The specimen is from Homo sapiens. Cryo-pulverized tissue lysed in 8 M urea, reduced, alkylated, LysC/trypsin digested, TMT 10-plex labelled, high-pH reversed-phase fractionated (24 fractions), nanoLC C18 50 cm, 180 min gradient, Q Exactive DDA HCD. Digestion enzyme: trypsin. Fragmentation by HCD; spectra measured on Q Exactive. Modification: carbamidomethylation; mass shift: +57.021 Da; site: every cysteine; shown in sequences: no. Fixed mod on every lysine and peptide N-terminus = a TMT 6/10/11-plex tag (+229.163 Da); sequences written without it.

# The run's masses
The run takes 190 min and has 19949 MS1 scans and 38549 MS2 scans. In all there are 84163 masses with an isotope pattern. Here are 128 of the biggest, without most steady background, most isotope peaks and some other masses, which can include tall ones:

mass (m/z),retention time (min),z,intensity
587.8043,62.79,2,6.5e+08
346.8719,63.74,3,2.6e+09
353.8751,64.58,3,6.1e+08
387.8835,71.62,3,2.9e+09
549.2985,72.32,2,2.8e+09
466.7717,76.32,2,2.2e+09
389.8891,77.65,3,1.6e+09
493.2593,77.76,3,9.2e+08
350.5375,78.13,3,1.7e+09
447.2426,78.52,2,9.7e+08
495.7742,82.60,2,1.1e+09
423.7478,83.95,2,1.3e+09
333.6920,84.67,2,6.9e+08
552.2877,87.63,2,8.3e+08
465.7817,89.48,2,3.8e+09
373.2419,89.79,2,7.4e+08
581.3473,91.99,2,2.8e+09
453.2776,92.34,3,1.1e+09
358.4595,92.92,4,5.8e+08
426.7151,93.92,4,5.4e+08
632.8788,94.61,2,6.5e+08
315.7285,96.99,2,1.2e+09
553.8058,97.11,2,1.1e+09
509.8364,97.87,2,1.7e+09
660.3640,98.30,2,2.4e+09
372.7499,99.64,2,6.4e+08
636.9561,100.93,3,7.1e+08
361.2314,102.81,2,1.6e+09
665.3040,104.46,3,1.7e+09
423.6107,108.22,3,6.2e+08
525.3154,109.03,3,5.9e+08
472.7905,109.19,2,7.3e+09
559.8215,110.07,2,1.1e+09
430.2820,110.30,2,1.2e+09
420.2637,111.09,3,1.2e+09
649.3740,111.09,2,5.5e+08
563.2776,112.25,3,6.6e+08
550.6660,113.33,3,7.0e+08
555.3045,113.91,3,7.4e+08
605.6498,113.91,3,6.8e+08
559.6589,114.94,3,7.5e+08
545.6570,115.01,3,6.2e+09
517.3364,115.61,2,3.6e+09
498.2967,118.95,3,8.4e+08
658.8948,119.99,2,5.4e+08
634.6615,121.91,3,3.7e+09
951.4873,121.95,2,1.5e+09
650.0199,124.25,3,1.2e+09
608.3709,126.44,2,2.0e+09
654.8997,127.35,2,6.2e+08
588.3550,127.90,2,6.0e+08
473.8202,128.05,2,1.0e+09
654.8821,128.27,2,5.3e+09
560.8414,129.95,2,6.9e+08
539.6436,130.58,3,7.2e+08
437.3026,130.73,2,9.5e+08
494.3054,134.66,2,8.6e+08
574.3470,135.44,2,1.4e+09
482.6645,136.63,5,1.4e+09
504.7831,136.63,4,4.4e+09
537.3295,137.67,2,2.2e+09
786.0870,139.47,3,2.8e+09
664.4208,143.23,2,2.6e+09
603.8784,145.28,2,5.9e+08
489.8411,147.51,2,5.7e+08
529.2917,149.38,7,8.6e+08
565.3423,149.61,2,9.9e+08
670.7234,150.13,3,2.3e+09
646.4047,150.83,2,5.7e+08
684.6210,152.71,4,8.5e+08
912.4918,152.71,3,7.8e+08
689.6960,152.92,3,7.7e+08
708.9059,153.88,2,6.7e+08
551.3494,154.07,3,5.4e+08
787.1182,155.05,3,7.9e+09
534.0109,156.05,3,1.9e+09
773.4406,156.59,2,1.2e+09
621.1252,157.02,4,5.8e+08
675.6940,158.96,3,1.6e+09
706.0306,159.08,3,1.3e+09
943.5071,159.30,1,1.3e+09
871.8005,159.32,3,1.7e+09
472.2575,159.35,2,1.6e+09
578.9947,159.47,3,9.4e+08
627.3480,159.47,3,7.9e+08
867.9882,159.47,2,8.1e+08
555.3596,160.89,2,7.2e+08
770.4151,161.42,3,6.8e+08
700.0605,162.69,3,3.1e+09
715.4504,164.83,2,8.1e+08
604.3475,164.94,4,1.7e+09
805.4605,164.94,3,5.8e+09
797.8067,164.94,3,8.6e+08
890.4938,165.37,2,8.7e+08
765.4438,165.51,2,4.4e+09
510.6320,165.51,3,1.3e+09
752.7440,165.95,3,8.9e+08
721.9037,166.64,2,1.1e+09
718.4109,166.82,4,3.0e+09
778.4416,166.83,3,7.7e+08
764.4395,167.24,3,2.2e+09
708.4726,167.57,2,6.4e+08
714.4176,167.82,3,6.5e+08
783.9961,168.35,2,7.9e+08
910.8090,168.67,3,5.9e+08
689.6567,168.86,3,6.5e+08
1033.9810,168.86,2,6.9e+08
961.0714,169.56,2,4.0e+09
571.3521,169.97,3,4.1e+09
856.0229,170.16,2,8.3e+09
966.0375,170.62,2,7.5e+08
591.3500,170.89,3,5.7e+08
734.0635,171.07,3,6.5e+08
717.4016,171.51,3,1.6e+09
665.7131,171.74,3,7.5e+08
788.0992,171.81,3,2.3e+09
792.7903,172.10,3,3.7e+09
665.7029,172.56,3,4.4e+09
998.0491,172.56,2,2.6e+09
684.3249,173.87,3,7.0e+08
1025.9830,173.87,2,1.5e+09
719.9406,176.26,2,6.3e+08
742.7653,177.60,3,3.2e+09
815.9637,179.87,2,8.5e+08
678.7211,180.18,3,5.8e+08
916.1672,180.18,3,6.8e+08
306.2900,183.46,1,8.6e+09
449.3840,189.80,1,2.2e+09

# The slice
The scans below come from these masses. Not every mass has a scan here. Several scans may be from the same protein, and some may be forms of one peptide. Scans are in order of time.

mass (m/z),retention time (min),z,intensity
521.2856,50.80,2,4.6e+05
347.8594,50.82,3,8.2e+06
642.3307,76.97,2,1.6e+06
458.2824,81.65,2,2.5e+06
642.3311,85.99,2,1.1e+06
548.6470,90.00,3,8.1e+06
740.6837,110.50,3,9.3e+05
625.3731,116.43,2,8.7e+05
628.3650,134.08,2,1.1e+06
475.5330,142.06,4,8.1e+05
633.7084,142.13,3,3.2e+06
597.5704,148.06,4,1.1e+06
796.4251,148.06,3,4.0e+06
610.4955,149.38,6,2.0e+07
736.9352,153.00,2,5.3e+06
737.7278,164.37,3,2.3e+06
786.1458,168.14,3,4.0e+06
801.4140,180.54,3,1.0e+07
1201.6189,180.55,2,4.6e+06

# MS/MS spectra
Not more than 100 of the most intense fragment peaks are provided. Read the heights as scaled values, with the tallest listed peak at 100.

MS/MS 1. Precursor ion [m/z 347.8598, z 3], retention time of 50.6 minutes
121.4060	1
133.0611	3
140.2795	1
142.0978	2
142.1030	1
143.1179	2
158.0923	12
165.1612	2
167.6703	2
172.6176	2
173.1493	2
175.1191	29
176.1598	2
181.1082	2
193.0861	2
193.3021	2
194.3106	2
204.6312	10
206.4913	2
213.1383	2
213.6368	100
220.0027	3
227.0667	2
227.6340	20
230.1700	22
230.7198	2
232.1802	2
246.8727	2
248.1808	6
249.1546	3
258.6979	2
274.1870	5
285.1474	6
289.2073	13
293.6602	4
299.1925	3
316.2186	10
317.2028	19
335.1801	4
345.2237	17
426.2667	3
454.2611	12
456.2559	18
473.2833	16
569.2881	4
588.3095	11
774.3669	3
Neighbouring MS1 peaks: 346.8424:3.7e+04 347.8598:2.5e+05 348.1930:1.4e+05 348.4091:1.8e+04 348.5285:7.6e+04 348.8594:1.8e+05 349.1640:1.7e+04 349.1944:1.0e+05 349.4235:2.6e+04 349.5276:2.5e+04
Marked peaks: 158.09 y1-NH3; 175.12 y1; 227.63 b2++; 230.17 cleaved tag; 274.19 y2; 285.15 b3++; 289.21 a1; 317.20 b1; 345.22 y3; 426.27 a2; 454.26 b2; 456.26 y4-NH3; 473.28 y4; 569.29 b3; 588.31 y5
Possible peptides:
- SHDQAVR (firm)
Protein: Leukotriene A-4 hydrolase (LTA4H, P09960)

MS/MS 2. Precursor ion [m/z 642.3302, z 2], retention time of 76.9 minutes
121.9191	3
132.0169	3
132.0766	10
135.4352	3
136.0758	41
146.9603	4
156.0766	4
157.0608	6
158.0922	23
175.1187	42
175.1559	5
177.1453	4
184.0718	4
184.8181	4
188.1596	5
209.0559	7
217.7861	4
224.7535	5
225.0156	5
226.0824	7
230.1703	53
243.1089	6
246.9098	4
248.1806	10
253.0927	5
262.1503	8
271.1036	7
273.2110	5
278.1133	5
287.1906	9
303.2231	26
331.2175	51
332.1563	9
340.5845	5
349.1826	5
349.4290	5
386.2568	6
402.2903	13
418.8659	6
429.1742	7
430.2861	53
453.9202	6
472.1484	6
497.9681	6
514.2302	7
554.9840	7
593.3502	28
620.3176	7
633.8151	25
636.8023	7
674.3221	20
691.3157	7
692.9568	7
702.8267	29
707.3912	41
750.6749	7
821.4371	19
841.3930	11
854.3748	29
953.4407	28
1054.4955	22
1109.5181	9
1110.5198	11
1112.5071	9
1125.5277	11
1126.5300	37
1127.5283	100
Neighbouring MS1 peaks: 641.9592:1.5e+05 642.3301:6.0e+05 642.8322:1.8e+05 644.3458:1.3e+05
Marked peaks: 136.08 Y immonium; 158.09 y1-NH3; 175.12 y1; 230.17 cleaved tag; 262.15 y2; 278.11 YN internal; 303.22 a1; 331.22 b1; 332.16 y3-NH3; 349.18 y3; 402.29 a2; 430.29 b2; 593.35 b3; 633.82 parent-NH3++; 691.32 y6; 707.39 b4; 821.44 b5; 854.37 y7; 953.44 y8
Possible peptides:
- TVYNNNSSR (firm)
Protein: Unconventional myosin-X (MYO10, Q9HD67)

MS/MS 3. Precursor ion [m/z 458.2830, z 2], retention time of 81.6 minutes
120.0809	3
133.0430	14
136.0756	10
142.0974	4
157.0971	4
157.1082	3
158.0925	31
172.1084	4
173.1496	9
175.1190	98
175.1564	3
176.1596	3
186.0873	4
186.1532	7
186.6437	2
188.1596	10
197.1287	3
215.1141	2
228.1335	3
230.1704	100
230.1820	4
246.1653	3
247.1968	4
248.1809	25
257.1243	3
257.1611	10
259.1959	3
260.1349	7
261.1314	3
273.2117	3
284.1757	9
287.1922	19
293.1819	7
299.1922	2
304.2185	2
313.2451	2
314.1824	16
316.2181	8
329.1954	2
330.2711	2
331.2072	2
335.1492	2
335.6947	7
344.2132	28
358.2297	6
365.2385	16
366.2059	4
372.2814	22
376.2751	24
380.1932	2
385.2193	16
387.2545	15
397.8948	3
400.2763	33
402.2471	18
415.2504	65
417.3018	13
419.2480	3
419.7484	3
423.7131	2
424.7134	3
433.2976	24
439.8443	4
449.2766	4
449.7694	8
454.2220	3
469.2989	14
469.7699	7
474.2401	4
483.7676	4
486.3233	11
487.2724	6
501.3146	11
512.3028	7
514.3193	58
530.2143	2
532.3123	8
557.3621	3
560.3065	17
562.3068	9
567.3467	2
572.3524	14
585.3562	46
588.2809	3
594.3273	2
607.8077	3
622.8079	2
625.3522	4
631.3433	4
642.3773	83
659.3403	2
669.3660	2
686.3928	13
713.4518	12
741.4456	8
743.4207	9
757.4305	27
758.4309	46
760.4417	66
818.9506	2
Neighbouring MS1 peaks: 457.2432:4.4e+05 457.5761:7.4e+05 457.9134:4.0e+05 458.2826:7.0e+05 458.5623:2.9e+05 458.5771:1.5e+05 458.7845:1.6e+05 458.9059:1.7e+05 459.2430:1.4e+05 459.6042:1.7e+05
Marked peaks: 157.10 GV internal; 157.11 y1-H2O; 158.09 y1-NH3; 175.12 y1; 228.13 VAG internal; 230.17 cleaved tag; 257.16 y2-NH3; 314.18 y3-NH3; 316.22 a1; 331.21 y3; 344.21 b1; 385.22 y4-NH3; 387.25 a2; 402.25 y4; 415.25 b2; 449.28 parent-H2O++; 449.77 parent-NH3++; 486.32 a3; 501.31 y5; 514.32 b3; 557.36 a4; 567.35 b4-H2O; 572.35 y6; 585.36 b4; 625.35 b5-NH3; 642.38 b5; 713.45 a6; 741.45 b6
Possible peptides:
- NAVAGVR (firm)
Protein: Collectin-11 (COLEC11, Q9BWP8)

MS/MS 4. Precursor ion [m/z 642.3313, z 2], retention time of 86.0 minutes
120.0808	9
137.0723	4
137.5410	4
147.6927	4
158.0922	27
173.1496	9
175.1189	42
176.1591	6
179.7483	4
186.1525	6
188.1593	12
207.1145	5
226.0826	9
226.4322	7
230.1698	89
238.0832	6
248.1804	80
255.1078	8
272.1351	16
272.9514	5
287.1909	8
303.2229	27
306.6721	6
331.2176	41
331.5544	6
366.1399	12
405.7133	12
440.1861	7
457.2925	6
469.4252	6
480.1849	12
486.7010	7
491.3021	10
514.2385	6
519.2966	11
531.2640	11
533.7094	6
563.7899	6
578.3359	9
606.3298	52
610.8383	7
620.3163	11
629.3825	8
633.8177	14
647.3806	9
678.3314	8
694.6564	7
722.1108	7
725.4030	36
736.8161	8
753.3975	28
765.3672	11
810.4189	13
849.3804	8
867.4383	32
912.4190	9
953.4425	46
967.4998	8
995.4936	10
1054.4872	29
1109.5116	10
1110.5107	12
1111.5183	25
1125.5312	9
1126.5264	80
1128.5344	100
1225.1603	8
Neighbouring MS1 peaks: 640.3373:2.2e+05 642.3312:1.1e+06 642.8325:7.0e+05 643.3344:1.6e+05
Marked peaks: 120.08 F immonium; 158.09 y1-NH3; 175.12 y1; 230.17 cleaved tag; 272.14 y2-NH3; 303.22 a1; 331.22 b1; 491.30 a3; 514.24 y5-NH3; 519.30 b3; 531.26 y5; 578.34 a4; 606.33 b4; 633.82 parent-NH3++; 678.33 y6; 725.40 a5; 753.40 b5; 765.37 y7; 810.42 b6; 849.38 y8-NH3; 867.44 b7; 953.44 y9; 967.50 a8; 995.49 b8
Possible peptides:
- TSTSFGGQNR (firm)
Protein: Protein Smaug homolog 1 (SAMD4A, Q9UPU9)

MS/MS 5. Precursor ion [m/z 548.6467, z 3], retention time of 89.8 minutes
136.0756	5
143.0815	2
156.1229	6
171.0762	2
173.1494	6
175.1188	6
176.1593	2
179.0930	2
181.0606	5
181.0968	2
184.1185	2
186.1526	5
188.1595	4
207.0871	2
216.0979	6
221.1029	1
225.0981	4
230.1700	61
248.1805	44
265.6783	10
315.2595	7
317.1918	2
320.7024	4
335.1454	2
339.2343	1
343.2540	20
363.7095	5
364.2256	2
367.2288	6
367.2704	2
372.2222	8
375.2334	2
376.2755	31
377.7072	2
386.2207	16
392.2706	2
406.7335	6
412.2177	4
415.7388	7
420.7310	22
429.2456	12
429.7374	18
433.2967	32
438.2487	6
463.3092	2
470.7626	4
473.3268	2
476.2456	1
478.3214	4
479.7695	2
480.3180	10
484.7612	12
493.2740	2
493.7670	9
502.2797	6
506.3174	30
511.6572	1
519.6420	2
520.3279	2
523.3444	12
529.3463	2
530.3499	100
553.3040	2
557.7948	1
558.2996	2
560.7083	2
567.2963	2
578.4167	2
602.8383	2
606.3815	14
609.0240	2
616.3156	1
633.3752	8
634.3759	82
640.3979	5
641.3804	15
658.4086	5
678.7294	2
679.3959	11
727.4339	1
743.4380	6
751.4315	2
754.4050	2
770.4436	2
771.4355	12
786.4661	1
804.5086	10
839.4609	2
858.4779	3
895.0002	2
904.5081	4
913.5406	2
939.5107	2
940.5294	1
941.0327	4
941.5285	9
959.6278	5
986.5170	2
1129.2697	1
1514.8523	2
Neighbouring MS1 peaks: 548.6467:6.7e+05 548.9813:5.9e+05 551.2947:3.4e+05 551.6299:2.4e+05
Marked peaks: 136.08 Y immonium; 207.09 HS-H2O internal; 216.10 SQ internal; 225.10 HS internal; 230.17 cleaved tag; 265.68 y3++; 315.26 a1; 343.25 b1; 376.28 y1; 377.71 b4-NH3++; 386.22 b4++; 420.73 b5-H2O++; 429.74 b5++; 433.30 y2; 478.32 a2; 484.76 b6-H2O++; 493.77 b6++; 506.32 b2; 530.35 y3; 557.79 b7++; 558.30 b7++ 13C; 606.38 a3; 634.38 b3; 640.40 y4-H2O; 641.38 y4-NH3; 658.41 y4; 743.44 a4; 754.41 b4-NH3; 771.44 b4; 786.47 y5; 986.52 b6
Possible peptides:
- LYQHSQQPGK (firm)
Protein: Latent-transforming growth factor beta-binding protein 1 (LTBP1, Q14766)

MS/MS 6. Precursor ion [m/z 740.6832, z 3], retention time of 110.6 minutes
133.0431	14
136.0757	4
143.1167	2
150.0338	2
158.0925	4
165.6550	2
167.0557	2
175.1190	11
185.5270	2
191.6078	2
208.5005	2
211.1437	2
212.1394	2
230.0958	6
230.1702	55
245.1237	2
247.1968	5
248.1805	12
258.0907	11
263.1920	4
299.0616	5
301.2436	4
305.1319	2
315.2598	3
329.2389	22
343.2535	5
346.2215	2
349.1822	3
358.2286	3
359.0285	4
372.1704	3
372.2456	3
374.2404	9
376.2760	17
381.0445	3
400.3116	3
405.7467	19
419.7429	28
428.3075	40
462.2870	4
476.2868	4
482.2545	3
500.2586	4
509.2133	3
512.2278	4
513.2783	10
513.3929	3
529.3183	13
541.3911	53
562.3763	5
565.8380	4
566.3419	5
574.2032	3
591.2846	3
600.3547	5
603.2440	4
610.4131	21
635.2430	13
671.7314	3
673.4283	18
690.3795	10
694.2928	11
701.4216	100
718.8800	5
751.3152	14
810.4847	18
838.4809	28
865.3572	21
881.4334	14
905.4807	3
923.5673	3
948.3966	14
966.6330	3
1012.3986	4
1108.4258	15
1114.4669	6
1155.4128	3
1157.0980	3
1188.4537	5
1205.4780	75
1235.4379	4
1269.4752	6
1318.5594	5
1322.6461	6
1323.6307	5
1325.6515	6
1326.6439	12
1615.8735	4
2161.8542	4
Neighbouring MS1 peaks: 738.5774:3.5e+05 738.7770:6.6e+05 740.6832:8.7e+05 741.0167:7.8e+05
Marked peaks: 133.04 C(cam) immonium; 158.09 y1-NH3; 175.12 y1; 211.14 LP internal; 230.10 PC-CO internal; 230.17 cleaved tag; 245.12 y2-NH3; 258.09 PC internal; 301.24 a1; 329.24 b1; 349.18 y3; 400.31 a2; 419.74 b5++; 428.31 b2; 476.29 b6++; 509.21 y4; 513.39 a3; 541.39 b3; 603.24 y11-CH4SO++; 635.24 y11++; 673.43 a4; 694.29 y6; 701.42 b4; 751.32 y7; 810.48 a5; 838.48 b5; 865.36 y8; 948.40 y9-CH4SO; 1012.40 y9; 1108.43 y10-CH4SO; 1205.48 y11-CH4SO; 1269.48 y11; 1318.56 y12-CH4SO
Possible peptides:
- VVICHLPCM(+15.99)NGGQCSSR (firm)
Protein: Latent-transforming growth factor beta-binding protein 1 (LTBP1, Q14766)

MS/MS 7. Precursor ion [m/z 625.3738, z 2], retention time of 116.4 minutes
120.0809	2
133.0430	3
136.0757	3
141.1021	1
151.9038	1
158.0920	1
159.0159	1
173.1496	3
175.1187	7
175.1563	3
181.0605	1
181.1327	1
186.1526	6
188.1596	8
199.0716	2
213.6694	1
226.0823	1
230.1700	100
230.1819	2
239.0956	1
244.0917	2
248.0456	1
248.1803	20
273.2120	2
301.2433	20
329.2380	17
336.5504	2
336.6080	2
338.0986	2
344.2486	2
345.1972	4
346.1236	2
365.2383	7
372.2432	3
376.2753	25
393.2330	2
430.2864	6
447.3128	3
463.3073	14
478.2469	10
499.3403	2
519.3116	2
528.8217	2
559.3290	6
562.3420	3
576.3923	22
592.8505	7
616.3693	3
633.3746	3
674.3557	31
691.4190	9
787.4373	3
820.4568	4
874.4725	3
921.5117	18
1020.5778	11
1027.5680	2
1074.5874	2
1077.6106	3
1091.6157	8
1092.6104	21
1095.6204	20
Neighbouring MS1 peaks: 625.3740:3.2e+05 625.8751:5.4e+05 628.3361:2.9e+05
Marked peaks: 230.17 cleaved tag; 301.24 a1; 329.24 b1; 346.12 TED internal; 376.28 y1; 430.29 b2; 463.31 y2; 559.33 b3; 576.39 y3; 616.37 parent-H2O++; 674.36 b4; 691.42 y4; 787.44 b5; 820.46 y5; 874.47 b6; 921.51 y6
Possible peptides:
- VTEDLSK (firm)
Protein: Serine/threonine-protein kinase mTOR (MTOR, P42345)

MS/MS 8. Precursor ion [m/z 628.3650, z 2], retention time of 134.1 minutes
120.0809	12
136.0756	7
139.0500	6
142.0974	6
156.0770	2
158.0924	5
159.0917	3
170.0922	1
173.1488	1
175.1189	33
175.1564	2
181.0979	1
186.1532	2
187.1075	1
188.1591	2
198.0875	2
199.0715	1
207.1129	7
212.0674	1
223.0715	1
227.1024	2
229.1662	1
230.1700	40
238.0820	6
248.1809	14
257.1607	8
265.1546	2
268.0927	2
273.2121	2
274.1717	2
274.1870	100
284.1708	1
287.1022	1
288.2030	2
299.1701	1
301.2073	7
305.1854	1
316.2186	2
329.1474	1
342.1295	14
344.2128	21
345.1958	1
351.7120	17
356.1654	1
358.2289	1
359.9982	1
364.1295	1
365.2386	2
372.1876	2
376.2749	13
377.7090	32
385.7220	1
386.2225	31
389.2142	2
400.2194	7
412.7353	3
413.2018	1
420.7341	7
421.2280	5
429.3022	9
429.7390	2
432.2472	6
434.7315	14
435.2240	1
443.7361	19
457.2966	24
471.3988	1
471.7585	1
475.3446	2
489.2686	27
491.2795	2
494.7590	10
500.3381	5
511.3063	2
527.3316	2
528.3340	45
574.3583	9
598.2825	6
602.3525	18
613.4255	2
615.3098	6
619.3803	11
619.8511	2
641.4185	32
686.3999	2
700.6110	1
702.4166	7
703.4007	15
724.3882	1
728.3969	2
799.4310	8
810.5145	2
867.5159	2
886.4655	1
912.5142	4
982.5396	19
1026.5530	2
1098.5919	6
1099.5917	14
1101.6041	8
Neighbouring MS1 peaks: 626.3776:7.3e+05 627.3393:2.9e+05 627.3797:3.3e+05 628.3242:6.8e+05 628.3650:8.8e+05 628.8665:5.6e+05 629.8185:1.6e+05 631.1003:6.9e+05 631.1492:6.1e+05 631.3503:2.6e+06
Marked peaks: 158.09 y1-NH3; 175.12 y1; 227.10 PE internal; 230.17 cleaved tag; 257.16 y2-NH3; 274.19 y2; 316.22 a1; 342.13 PED internal; 344.21 b1; 372.19 y3-NH3; 389.21 y3; 400.22 y7++; 429.30 a2; 457.30 b2; 500.34 a3; 511.31 b3-NH3; 528.33 b3; 598.28 y5-NH3; 613.43 a4; 615.31 y5; 619.85 parent-NH3++; 641.42 b4; 728.40 y6; 799.43 y7; 867.52 b6; 912.51 y8; 982.54 b7
Possible peptides:
- NLALPEDVR (firm)
Protein: Unconventional myosin-X (MYO10, Q9HD67)

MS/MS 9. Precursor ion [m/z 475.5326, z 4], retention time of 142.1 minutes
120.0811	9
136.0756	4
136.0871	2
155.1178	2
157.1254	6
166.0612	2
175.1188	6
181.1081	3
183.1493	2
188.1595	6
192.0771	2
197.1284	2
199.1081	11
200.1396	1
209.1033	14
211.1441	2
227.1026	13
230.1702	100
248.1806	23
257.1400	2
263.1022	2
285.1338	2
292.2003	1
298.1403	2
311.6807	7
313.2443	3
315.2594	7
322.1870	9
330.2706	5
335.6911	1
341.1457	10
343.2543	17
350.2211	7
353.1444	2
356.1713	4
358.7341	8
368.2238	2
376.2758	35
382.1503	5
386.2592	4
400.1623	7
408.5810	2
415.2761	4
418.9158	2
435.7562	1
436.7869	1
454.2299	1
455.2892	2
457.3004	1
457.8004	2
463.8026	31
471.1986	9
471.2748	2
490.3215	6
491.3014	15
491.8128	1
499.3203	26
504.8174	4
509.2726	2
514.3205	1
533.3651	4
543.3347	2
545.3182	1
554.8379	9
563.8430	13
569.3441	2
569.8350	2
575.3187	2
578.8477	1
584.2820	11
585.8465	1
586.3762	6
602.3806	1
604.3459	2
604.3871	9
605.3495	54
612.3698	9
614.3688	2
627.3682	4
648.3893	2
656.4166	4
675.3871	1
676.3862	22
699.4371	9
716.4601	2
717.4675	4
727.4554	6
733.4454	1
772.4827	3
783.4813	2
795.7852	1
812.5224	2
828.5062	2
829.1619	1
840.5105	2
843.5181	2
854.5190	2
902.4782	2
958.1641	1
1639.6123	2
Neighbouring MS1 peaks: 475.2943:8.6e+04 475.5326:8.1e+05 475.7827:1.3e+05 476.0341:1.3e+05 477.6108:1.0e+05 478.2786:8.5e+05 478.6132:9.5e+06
Marked peaks: 120.08 F immonium; 183.15 PL-CO internal; 199.11 PE-CO internal; 211.14 PL internal; 227.10 PE internal; 230.17 cleaved tag; 263.10 FD internal; 298.14 APE internal; 315.26 a1; 343.25 b1; 350.22 y4-NH3++; 358.73 y4++; 376.28 y1; 408.58 y9+++; 415.28 y5++; 455.29 y6-NH3++; 463.80 y6++; 471.27 parent-NH3++++; 490.32 b2; 499.32 y7++; 554.84 y8-H2O++; 563.84 y8++; 602.38 y3-NH3; 605.35 b3; 612.37 y9++; 648.39 a4; 676.39 b4; 699.44 y4-NH3; 716.46 y4; 812.52 y5-NH3; 902.48 b6
Possible peptides:
- LFDAPEAPLPSRK (firm)
Protein: Serine/threonine-protein kinase mTOR (MTOR, P42345)

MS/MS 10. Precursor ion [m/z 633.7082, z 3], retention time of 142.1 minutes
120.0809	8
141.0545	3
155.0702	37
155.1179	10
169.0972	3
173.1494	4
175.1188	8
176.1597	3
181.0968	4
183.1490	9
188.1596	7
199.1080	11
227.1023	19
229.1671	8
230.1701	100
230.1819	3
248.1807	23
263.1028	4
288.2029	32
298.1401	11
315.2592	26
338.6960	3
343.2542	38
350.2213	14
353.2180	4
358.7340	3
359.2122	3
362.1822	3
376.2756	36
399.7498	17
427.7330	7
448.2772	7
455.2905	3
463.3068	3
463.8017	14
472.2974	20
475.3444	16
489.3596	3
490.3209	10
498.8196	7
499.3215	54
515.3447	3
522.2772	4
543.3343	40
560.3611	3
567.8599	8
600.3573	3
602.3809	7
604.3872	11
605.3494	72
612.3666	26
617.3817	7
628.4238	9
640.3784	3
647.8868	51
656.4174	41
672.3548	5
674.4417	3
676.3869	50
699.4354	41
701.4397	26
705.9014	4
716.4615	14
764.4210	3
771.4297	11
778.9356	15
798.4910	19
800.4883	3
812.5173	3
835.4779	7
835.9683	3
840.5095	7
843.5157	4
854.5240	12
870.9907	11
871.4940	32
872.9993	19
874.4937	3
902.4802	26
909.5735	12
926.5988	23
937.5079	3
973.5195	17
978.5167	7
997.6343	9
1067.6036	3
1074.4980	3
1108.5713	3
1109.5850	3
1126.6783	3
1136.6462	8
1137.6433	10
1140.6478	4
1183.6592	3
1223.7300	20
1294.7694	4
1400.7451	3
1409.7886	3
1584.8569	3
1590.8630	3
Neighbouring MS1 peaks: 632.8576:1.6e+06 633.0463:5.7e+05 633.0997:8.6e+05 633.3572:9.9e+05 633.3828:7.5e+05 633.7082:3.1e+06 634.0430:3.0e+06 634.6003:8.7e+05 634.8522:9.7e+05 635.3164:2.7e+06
The same neutral mass as scan 9, in a different charge state and at about the same time. Recurring here: that scan's b4, b6, y1, y4, y4++, y6++, y7++ and y9++.
Marked peaks: 120.08 F immonium; 169.10 AP internal; 199.11 PE-CO internal; 227.10 PE internal; 230.17 cleaved tag; 263.10 FD internal; 298.14 APE internal; 315.26 a1; 343.25 b1; 350.22 y4-NH3++; 358.73 y4++; 376.28 y1; 455.29 y6-NH3++; 463.80 y6++; 490.32 b2; 499.32 y7++; 515.34 y2-NH3; 602.38 y3-NH3; 605.35 b3; 612.37 y9++; 647.89 y10++; 676.39 b4; 699.44 y4-NH3; 716.46 y4; 778.94 y12++; 812.52 y5-NH3; 902.48 b6; 909.57 y6-NH3; 926.60 y6; 973.52 b7; 997.63 y7; 1126.68 y8; 1183.66 b9; 1223.73 y9; 1294.77 y10; 1409.79 y11
Possible peptides:
- LFDAPEAPLPSRK (firm)
Protein: Serine/threonine-protein kinase mTOR (MTOR, P42345)

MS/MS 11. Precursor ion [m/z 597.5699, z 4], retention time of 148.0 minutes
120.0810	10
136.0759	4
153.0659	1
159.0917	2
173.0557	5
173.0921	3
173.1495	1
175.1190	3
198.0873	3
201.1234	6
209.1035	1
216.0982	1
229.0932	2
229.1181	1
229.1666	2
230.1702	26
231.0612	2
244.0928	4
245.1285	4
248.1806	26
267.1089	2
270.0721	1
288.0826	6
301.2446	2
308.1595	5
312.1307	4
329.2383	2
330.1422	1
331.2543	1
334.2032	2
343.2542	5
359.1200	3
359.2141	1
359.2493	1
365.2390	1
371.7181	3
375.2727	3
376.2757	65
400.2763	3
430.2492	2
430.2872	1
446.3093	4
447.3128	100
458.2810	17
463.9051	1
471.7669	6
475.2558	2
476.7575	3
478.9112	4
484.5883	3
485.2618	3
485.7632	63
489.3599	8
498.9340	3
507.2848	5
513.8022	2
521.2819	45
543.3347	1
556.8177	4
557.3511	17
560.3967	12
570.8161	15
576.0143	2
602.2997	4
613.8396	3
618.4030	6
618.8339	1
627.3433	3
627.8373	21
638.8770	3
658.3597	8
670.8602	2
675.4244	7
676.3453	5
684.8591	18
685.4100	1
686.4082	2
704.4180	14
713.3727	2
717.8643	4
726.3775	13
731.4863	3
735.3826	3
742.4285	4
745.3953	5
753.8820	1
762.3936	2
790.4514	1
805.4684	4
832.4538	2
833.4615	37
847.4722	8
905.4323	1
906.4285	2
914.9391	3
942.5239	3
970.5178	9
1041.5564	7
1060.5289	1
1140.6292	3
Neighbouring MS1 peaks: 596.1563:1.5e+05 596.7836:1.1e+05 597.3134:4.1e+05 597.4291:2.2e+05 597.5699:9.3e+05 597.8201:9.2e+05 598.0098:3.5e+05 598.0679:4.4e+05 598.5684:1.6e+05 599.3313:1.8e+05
Marked peaks: 120.08 F immonium; 173.06 GD internal; 173.09 TA internal; 198.09 NT-H2O internal; 201.12 EV-CO internal; 209.10 HA internal; 216.10 NT internal; 229.09 NN internal; 229.12 EV internal; 230.17 cleaved tag; 231.06 DD internal; 244.09 AGD internal; 267.11 EH internal; 288.08 GDD internal; 301.24 a1; 312.13 NNT-H2O internal; 329.24 b1; 330.14 NNT internal; 359.12 AGDD internal; 359.25 y1-NH3; 376.28 y1; 430.29 a2; 447.31 y2; 458.28 b2; 476.76 b6-H2O++; 485.76 b6++; 521.28 b7++; 557.35 b3; 560.40 y3; 570.82 b8++; 618.83 b9-H2O++; 627.84 b9++; 675.42 y4; 676.35 b10-NH3++; 684.86 b10++; 686.41 b4-H2O; 704.42 b4; 726.38 b11-H2O++; 735.38 b11++; 762.39 b12-NH3++; 790.45 y5; 805.47 a5; 833.46 b5; 847.47 y6; 905.43 b15-H2O++; 942.52 a6; 970.52 b6; 1041.56 b7; 1140.63 b8
Possible peptides:
- VEVFEHAVNNTAGDDLAK (firm)
Protein: Serine/threonine-protein kinase mTOR (MTOR, P42345)

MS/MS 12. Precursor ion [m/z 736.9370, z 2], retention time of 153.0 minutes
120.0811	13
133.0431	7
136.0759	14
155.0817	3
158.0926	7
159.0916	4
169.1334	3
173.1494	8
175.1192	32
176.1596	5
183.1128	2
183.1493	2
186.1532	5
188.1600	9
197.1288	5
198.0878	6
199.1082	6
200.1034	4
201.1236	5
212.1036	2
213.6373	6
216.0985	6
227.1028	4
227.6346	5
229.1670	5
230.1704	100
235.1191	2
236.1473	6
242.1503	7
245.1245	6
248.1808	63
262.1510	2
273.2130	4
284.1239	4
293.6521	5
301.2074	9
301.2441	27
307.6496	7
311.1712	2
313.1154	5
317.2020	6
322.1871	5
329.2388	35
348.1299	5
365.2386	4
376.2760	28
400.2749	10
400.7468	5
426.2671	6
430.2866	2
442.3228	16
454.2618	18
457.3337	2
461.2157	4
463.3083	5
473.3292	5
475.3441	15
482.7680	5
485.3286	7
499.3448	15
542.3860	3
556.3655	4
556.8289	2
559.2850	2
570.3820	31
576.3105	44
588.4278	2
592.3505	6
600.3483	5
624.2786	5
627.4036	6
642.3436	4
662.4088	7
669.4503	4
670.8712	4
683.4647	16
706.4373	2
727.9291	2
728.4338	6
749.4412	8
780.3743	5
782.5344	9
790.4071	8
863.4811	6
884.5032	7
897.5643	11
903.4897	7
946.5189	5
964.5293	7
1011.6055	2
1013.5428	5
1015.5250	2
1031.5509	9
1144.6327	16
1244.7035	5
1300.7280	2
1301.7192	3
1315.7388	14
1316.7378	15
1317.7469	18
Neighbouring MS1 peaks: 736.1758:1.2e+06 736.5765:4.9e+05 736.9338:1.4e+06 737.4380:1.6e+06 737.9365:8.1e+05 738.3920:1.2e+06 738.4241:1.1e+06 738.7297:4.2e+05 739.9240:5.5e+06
Marked peaks: 158.09 y1-NH3; 175.12 y1; 230.17 cleaved tag; 245.12 y2-NH3; 262.15 y2; 301.24 a1; 329.24 b1; 442.32 b2; 542.39 a3; 559.29 y5-NH3; 570.38 b3; 576.31 y5; 683.46 b4; 727.93 parent-H2O++; 782.53 b5; 790.41 y7; 897.56 b6; 903.49 y8; 1011.61 b7; 1013.54 y9-H2O; 1031.55 y9; 1144.63 y10
Possible peptides:
- VLQIVDNTVSR (firm)
Protein: Zinc finger E-box-binding homeobox 2 (ZEB2, O60315)

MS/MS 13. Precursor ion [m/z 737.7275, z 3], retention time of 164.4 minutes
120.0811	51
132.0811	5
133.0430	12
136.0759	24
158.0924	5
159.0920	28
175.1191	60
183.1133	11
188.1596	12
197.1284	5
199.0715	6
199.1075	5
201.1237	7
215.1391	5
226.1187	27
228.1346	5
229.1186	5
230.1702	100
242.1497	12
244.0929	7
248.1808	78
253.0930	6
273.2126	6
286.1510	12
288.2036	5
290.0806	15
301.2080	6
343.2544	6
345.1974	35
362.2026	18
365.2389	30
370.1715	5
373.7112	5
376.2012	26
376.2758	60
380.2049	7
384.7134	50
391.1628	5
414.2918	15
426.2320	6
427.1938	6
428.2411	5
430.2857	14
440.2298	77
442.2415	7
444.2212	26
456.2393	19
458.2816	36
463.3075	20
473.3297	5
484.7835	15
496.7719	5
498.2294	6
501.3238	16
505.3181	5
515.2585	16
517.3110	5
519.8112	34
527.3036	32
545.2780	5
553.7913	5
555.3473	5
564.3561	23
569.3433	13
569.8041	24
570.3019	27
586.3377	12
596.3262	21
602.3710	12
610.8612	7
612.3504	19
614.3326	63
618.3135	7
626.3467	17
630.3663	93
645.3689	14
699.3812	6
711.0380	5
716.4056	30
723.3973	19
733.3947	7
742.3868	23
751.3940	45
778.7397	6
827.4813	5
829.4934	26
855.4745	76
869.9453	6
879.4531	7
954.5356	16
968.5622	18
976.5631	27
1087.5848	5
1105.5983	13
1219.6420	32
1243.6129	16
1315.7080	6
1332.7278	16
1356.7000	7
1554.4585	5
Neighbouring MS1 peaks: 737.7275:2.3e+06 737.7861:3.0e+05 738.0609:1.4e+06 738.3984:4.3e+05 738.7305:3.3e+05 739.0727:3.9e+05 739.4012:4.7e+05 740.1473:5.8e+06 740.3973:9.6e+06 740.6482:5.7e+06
Marked peaks: 120.08 F immonium; 158.09 y1-NH3; 175.12 y1; 230.17 cleaved tag; 286.15 y2-NH3; 345.20 b1; 376.20 b5++; 391.16 NEF internal; 430.29 a2; 440.23 b6++; 458.28 b2; 496.77 b7++; 517.31 y4; 527.30 b3; 545.28 b8-NH3++; 553.79 b8++; 586.34 a4; 596.33 b4-H2O; 614.33 b4; 618.31 b9++; 645.37 y5; 699.38 y6-NH3; 716.41 y6; 723.40 a5; 751.39 b5; 829.49 y7; 879.45 b6; 976.56 y8; 1087.58 y9-H2O; 1105.60 y9; 1219.64 y10; 1315.71 y11-NH3; 1332.73 y11
Possible peptides:
- DLS(-18.01)SHQLNEFLAQTLQR (fair)
- DLSS(-18.01)HQLNEFLAQTLQR (speculative)
These differ only in where the modification sits.
Protein: Leukotriene A-4 hydrolase (LTA4H, P09960)

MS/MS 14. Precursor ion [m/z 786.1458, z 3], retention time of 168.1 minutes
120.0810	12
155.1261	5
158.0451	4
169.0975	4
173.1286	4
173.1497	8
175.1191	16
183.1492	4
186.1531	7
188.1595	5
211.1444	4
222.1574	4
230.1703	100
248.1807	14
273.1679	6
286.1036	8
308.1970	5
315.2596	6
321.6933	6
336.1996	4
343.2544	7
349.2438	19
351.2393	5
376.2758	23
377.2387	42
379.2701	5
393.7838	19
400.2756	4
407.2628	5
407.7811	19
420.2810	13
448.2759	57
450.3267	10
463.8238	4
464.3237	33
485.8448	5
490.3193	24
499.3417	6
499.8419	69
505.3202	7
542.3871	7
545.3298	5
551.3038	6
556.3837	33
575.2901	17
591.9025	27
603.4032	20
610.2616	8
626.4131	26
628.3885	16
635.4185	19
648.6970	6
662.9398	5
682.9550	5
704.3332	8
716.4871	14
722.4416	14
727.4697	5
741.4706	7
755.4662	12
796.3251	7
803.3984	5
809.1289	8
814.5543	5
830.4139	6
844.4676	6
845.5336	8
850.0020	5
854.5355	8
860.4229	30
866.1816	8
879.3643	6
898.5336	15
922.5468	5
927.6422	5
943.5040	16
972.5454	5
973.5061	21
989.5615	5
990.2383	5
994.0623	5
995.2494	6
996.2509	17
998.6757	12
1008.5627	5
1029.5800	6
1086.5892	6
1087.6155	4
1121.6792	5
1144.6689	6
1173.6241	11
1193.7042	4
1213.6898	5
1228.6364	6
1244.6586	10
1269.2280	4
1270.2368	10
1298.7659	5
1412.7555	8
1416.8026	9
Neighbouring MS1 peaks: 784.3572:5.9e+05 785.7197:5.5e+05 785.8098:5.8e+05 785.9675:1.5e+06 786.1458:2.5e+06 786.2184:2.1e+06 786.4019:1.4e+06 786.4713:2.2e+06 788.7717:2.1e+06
Marked peaks: 175.12 y1; 230.17 cleaved tag; 351.24 b3++; 407.78 b4++; 464.32 b5++; 499.84 b6++; 556.38 b7++; 575.29 y6; 591.90 b8++; 626.41 b9-H2O++; 635.42 b9++; 682.96 b10-H2O++; 704.33 y7; 803.40 y8; 814.55 b4; 860.42 y9; 927.64 b5; 973.51 y10; 998.68 b6; 1086.59 y11; 1173.62 y12; 1244.66 y13
Possible peptides:
- KGGILAIASLIGVEGGNATR selected as M+1 (firm)
Protein: Serine/threonine-protein kinase mTOR (MTOR, P42345)

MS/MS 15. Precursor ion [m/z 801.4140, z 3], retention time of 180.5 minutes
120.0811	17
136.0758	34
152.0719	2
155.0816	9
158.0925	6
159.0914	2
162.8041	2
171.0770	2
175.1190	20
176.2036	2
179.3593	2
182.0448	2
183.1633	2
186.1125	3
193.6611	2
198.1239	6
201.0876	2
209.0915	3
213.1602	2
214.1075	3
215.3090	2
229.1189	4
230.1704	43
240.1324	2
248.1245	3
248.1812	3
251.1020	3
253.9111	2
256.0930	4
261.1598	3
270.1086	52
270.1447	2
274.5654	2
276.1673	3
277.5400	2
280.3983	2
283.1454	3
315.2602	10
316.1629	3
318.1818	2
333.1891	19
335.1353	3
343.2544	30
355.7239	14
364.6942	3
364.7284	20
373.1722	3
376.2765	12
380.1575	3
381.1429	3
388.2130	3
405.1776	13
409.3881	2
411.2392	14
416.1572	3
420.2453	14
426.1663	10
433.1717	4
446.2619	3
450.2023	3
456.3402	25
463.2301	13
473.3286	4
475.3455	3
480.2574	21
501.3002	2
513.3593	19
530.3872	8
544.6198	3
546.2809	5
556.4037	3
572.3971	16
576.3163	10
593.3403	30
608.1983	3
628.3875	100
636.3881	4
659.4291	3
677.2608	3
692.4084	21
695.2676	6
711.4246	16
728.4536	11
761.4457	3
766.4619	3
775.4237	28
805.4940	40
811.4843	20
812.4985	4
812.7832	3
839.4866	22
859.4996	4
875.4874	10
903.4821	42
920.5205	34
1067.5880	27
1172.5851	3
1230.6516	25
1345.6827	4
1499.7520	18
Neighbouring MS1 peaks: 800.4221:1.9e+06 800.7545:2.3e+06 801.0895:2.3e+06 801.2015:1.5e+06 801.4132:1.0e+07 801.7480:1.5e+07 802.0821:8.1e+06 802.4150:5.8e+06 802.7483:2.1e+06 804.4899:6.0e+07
Marked peaks: 120.08 F immonium; 136.08 Y immonium; 155.08 PG internal; 158.09 y1-NH3; 175.12 y1; 213.16 LV internal; 229.12 DL internal; 230.17 cleaved tag; 261.16 LF internal; 270.11 PGD internal; 276.17 y2; 315.26 a1; 316.16 y3-NH3; 318.18 LFG internal; 333.19 y3; 343.25 b1; 426.17 DYF internal; 433.17 PGDY internal; 456.34 b2; 463.23 y4-NH3; 480.26 y4; 513.36 b3; 576.32 y5-NH3; 593.34 y5; 628.39 b4; 692.41 y6; 695.27 PGDYFD internal; 711.42 b5-CH4SO; 775.42 b5; 805.49 y7; 839.49 b6-CH4SO; 875.49 a6; 903.48 b6; 920.52 y8; 1067.59 y9; 1172.59 b9; 1230.65 y10; 1345.68 y11; 1499.75 y13
Possible peptides:
- ILGDM(+15.99)QPGDYFDLVLFGTR (firm)
Protein: Inter-alpha-trypsin inhibitor heavy chain H1 (ITIH1, P19827)

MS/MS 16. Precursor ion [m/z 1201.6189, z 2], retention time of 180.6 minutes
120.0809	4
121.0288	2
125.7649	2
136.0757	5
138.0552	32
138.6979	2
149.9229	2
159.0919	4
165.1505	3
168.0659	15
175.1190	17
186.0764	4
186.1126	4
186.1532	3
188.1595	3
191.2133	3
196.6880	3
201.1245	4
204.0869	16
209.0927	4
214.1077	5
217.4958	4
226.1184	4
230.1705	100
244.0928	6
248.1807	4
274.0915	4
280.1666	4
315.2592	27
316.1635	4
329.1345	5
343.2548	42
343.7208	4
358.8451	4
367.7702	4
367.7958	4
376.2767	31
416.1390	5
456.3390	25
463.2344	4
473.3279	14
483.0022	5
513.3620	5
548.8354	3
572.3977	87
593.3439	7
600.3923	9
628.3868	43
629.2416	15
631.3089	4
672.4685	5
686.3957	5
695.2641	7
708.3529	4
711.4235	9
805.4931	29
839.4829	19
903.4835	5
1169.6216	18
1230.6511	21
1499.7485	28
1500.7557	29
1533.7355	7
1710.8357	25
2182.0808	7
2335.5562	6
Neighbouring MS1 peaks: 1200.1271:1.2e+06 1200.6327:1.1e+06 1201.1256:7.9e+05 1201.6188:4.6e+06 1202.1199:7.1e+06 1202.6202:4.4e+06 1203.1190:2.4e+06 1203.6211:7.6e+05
Same neutral mass as scan 15, at another charge and at about the same time. Shared peaks include that scan's b3, b4, b6, y1, y5, y7, y10 and y13.
Marked peaks: 120.08 F immonium; 136.08 Y immonium; 175.12 y1; 230.17 cleaved tag; 315.26 a1; 316.16 y3-NH3; 343.25 b1; 456.34 b2; 463.23 y4-NH3; 513.36 b3; 593.34 y5; 600.39 a4; 628.39 b4; 695.26 PGDYFD internal; 711.42 b5-CH4SO; 805.49 y7; 839.48 b6-CH4SO; 903.48 b6; 1169.62 parent-CH4SO++; 1230.65 y10; 1499.75 y13; 1500.76 y13 13C; 1533.74 b12-CH4SO; 1710.84 b13
Possible peptides:
- ILGDM(+15.99)QPGDYFDLVLFGTR (firm)
Protein: Inter-alpha-trypsin inhibitor heavy chain H1 (ITIH1, P19827)

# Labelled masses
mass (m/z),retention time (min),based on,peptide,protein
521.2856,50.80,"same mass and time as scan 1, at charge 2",SHDQAVR,LTA4H
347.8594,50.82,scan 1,SHDQAVR,LTA4H
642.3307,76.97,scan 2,TVYNNNSSR,MYO10
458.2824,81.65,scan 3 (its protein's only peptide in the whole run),NAVAGVR,COLEC11 (rests on one peptide)
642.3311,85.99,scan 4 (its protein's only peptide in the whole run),TSTSFGGQNR,SAMD4A (rests on one peptide)
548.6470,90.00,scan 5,LYQHSQQPGK,LTBP1
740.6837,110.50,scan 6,VVICHLPCM(+15.99)NGGQCSSR,LTBP1
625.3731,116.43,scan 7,VTEDLSK,MTOR
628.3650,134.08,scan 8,NLALPEDVR,MYO10
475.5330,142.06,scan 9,LFDAPEAPLPSRK,MTOR
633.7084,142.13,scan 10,LFDAPEAPLPSRK,MTOR
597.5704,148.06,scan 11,VEVFEHAVNNTAGDDLAK,MTOR
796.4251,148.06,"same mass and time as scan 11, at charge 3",VEVFEHAVNNTAGDDLAK,MTOR
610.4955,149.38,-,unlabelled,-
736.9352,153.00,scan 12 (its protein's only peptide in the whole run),VLQIVDNTVSR,ZEB2 (rests on one peptide)
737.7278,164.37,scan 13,DLS(-18.01)SHQLNEFLAQTLQR (site uncertain),LTA4H
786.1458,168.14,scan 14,KGGILAIASLIGVEGGNATR selected as M+1,MTOR
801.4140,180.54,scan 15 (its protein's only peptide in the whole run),ILGDM(+15.99)QPGDYFDLVLFGTR,ITIH1 (rests on one peptide)
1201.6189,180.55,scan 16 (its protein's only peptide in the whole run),ILGDM(+15.99)QPGDYFDLVLFGTR,ITIH1 (rests on one peptide)

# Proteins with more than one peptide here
- Scans 1 and 13: 2 peptides of Leukotriene A-4 hydrolase (LTA4H, P09960). These scans cover residues 494-510 and 581-587 of its 611 residues.
- Scans 2 and 8: 2 peptides of Unconventional myosin-X (MYO10, Q9HD67). These scans cover residues 212-220 and 692-700 of its 2058 residues.
- Scans 5 and 6: 2 peptides of Latent-transforming growth factor beta-binding protein 1 (LTBP1, Q14766). These scans cover residues 400-416 and 442-451 of its 1721 residues.
- Scans 7, 9, 10, 11 and 14: 4 peptides of Serine/threonine-protein kinase mTOR (MTOR, P42345). These scans cover residues 84-103, 1121-1133, 1869-1875 and 2284-2301 of its 2549 residues.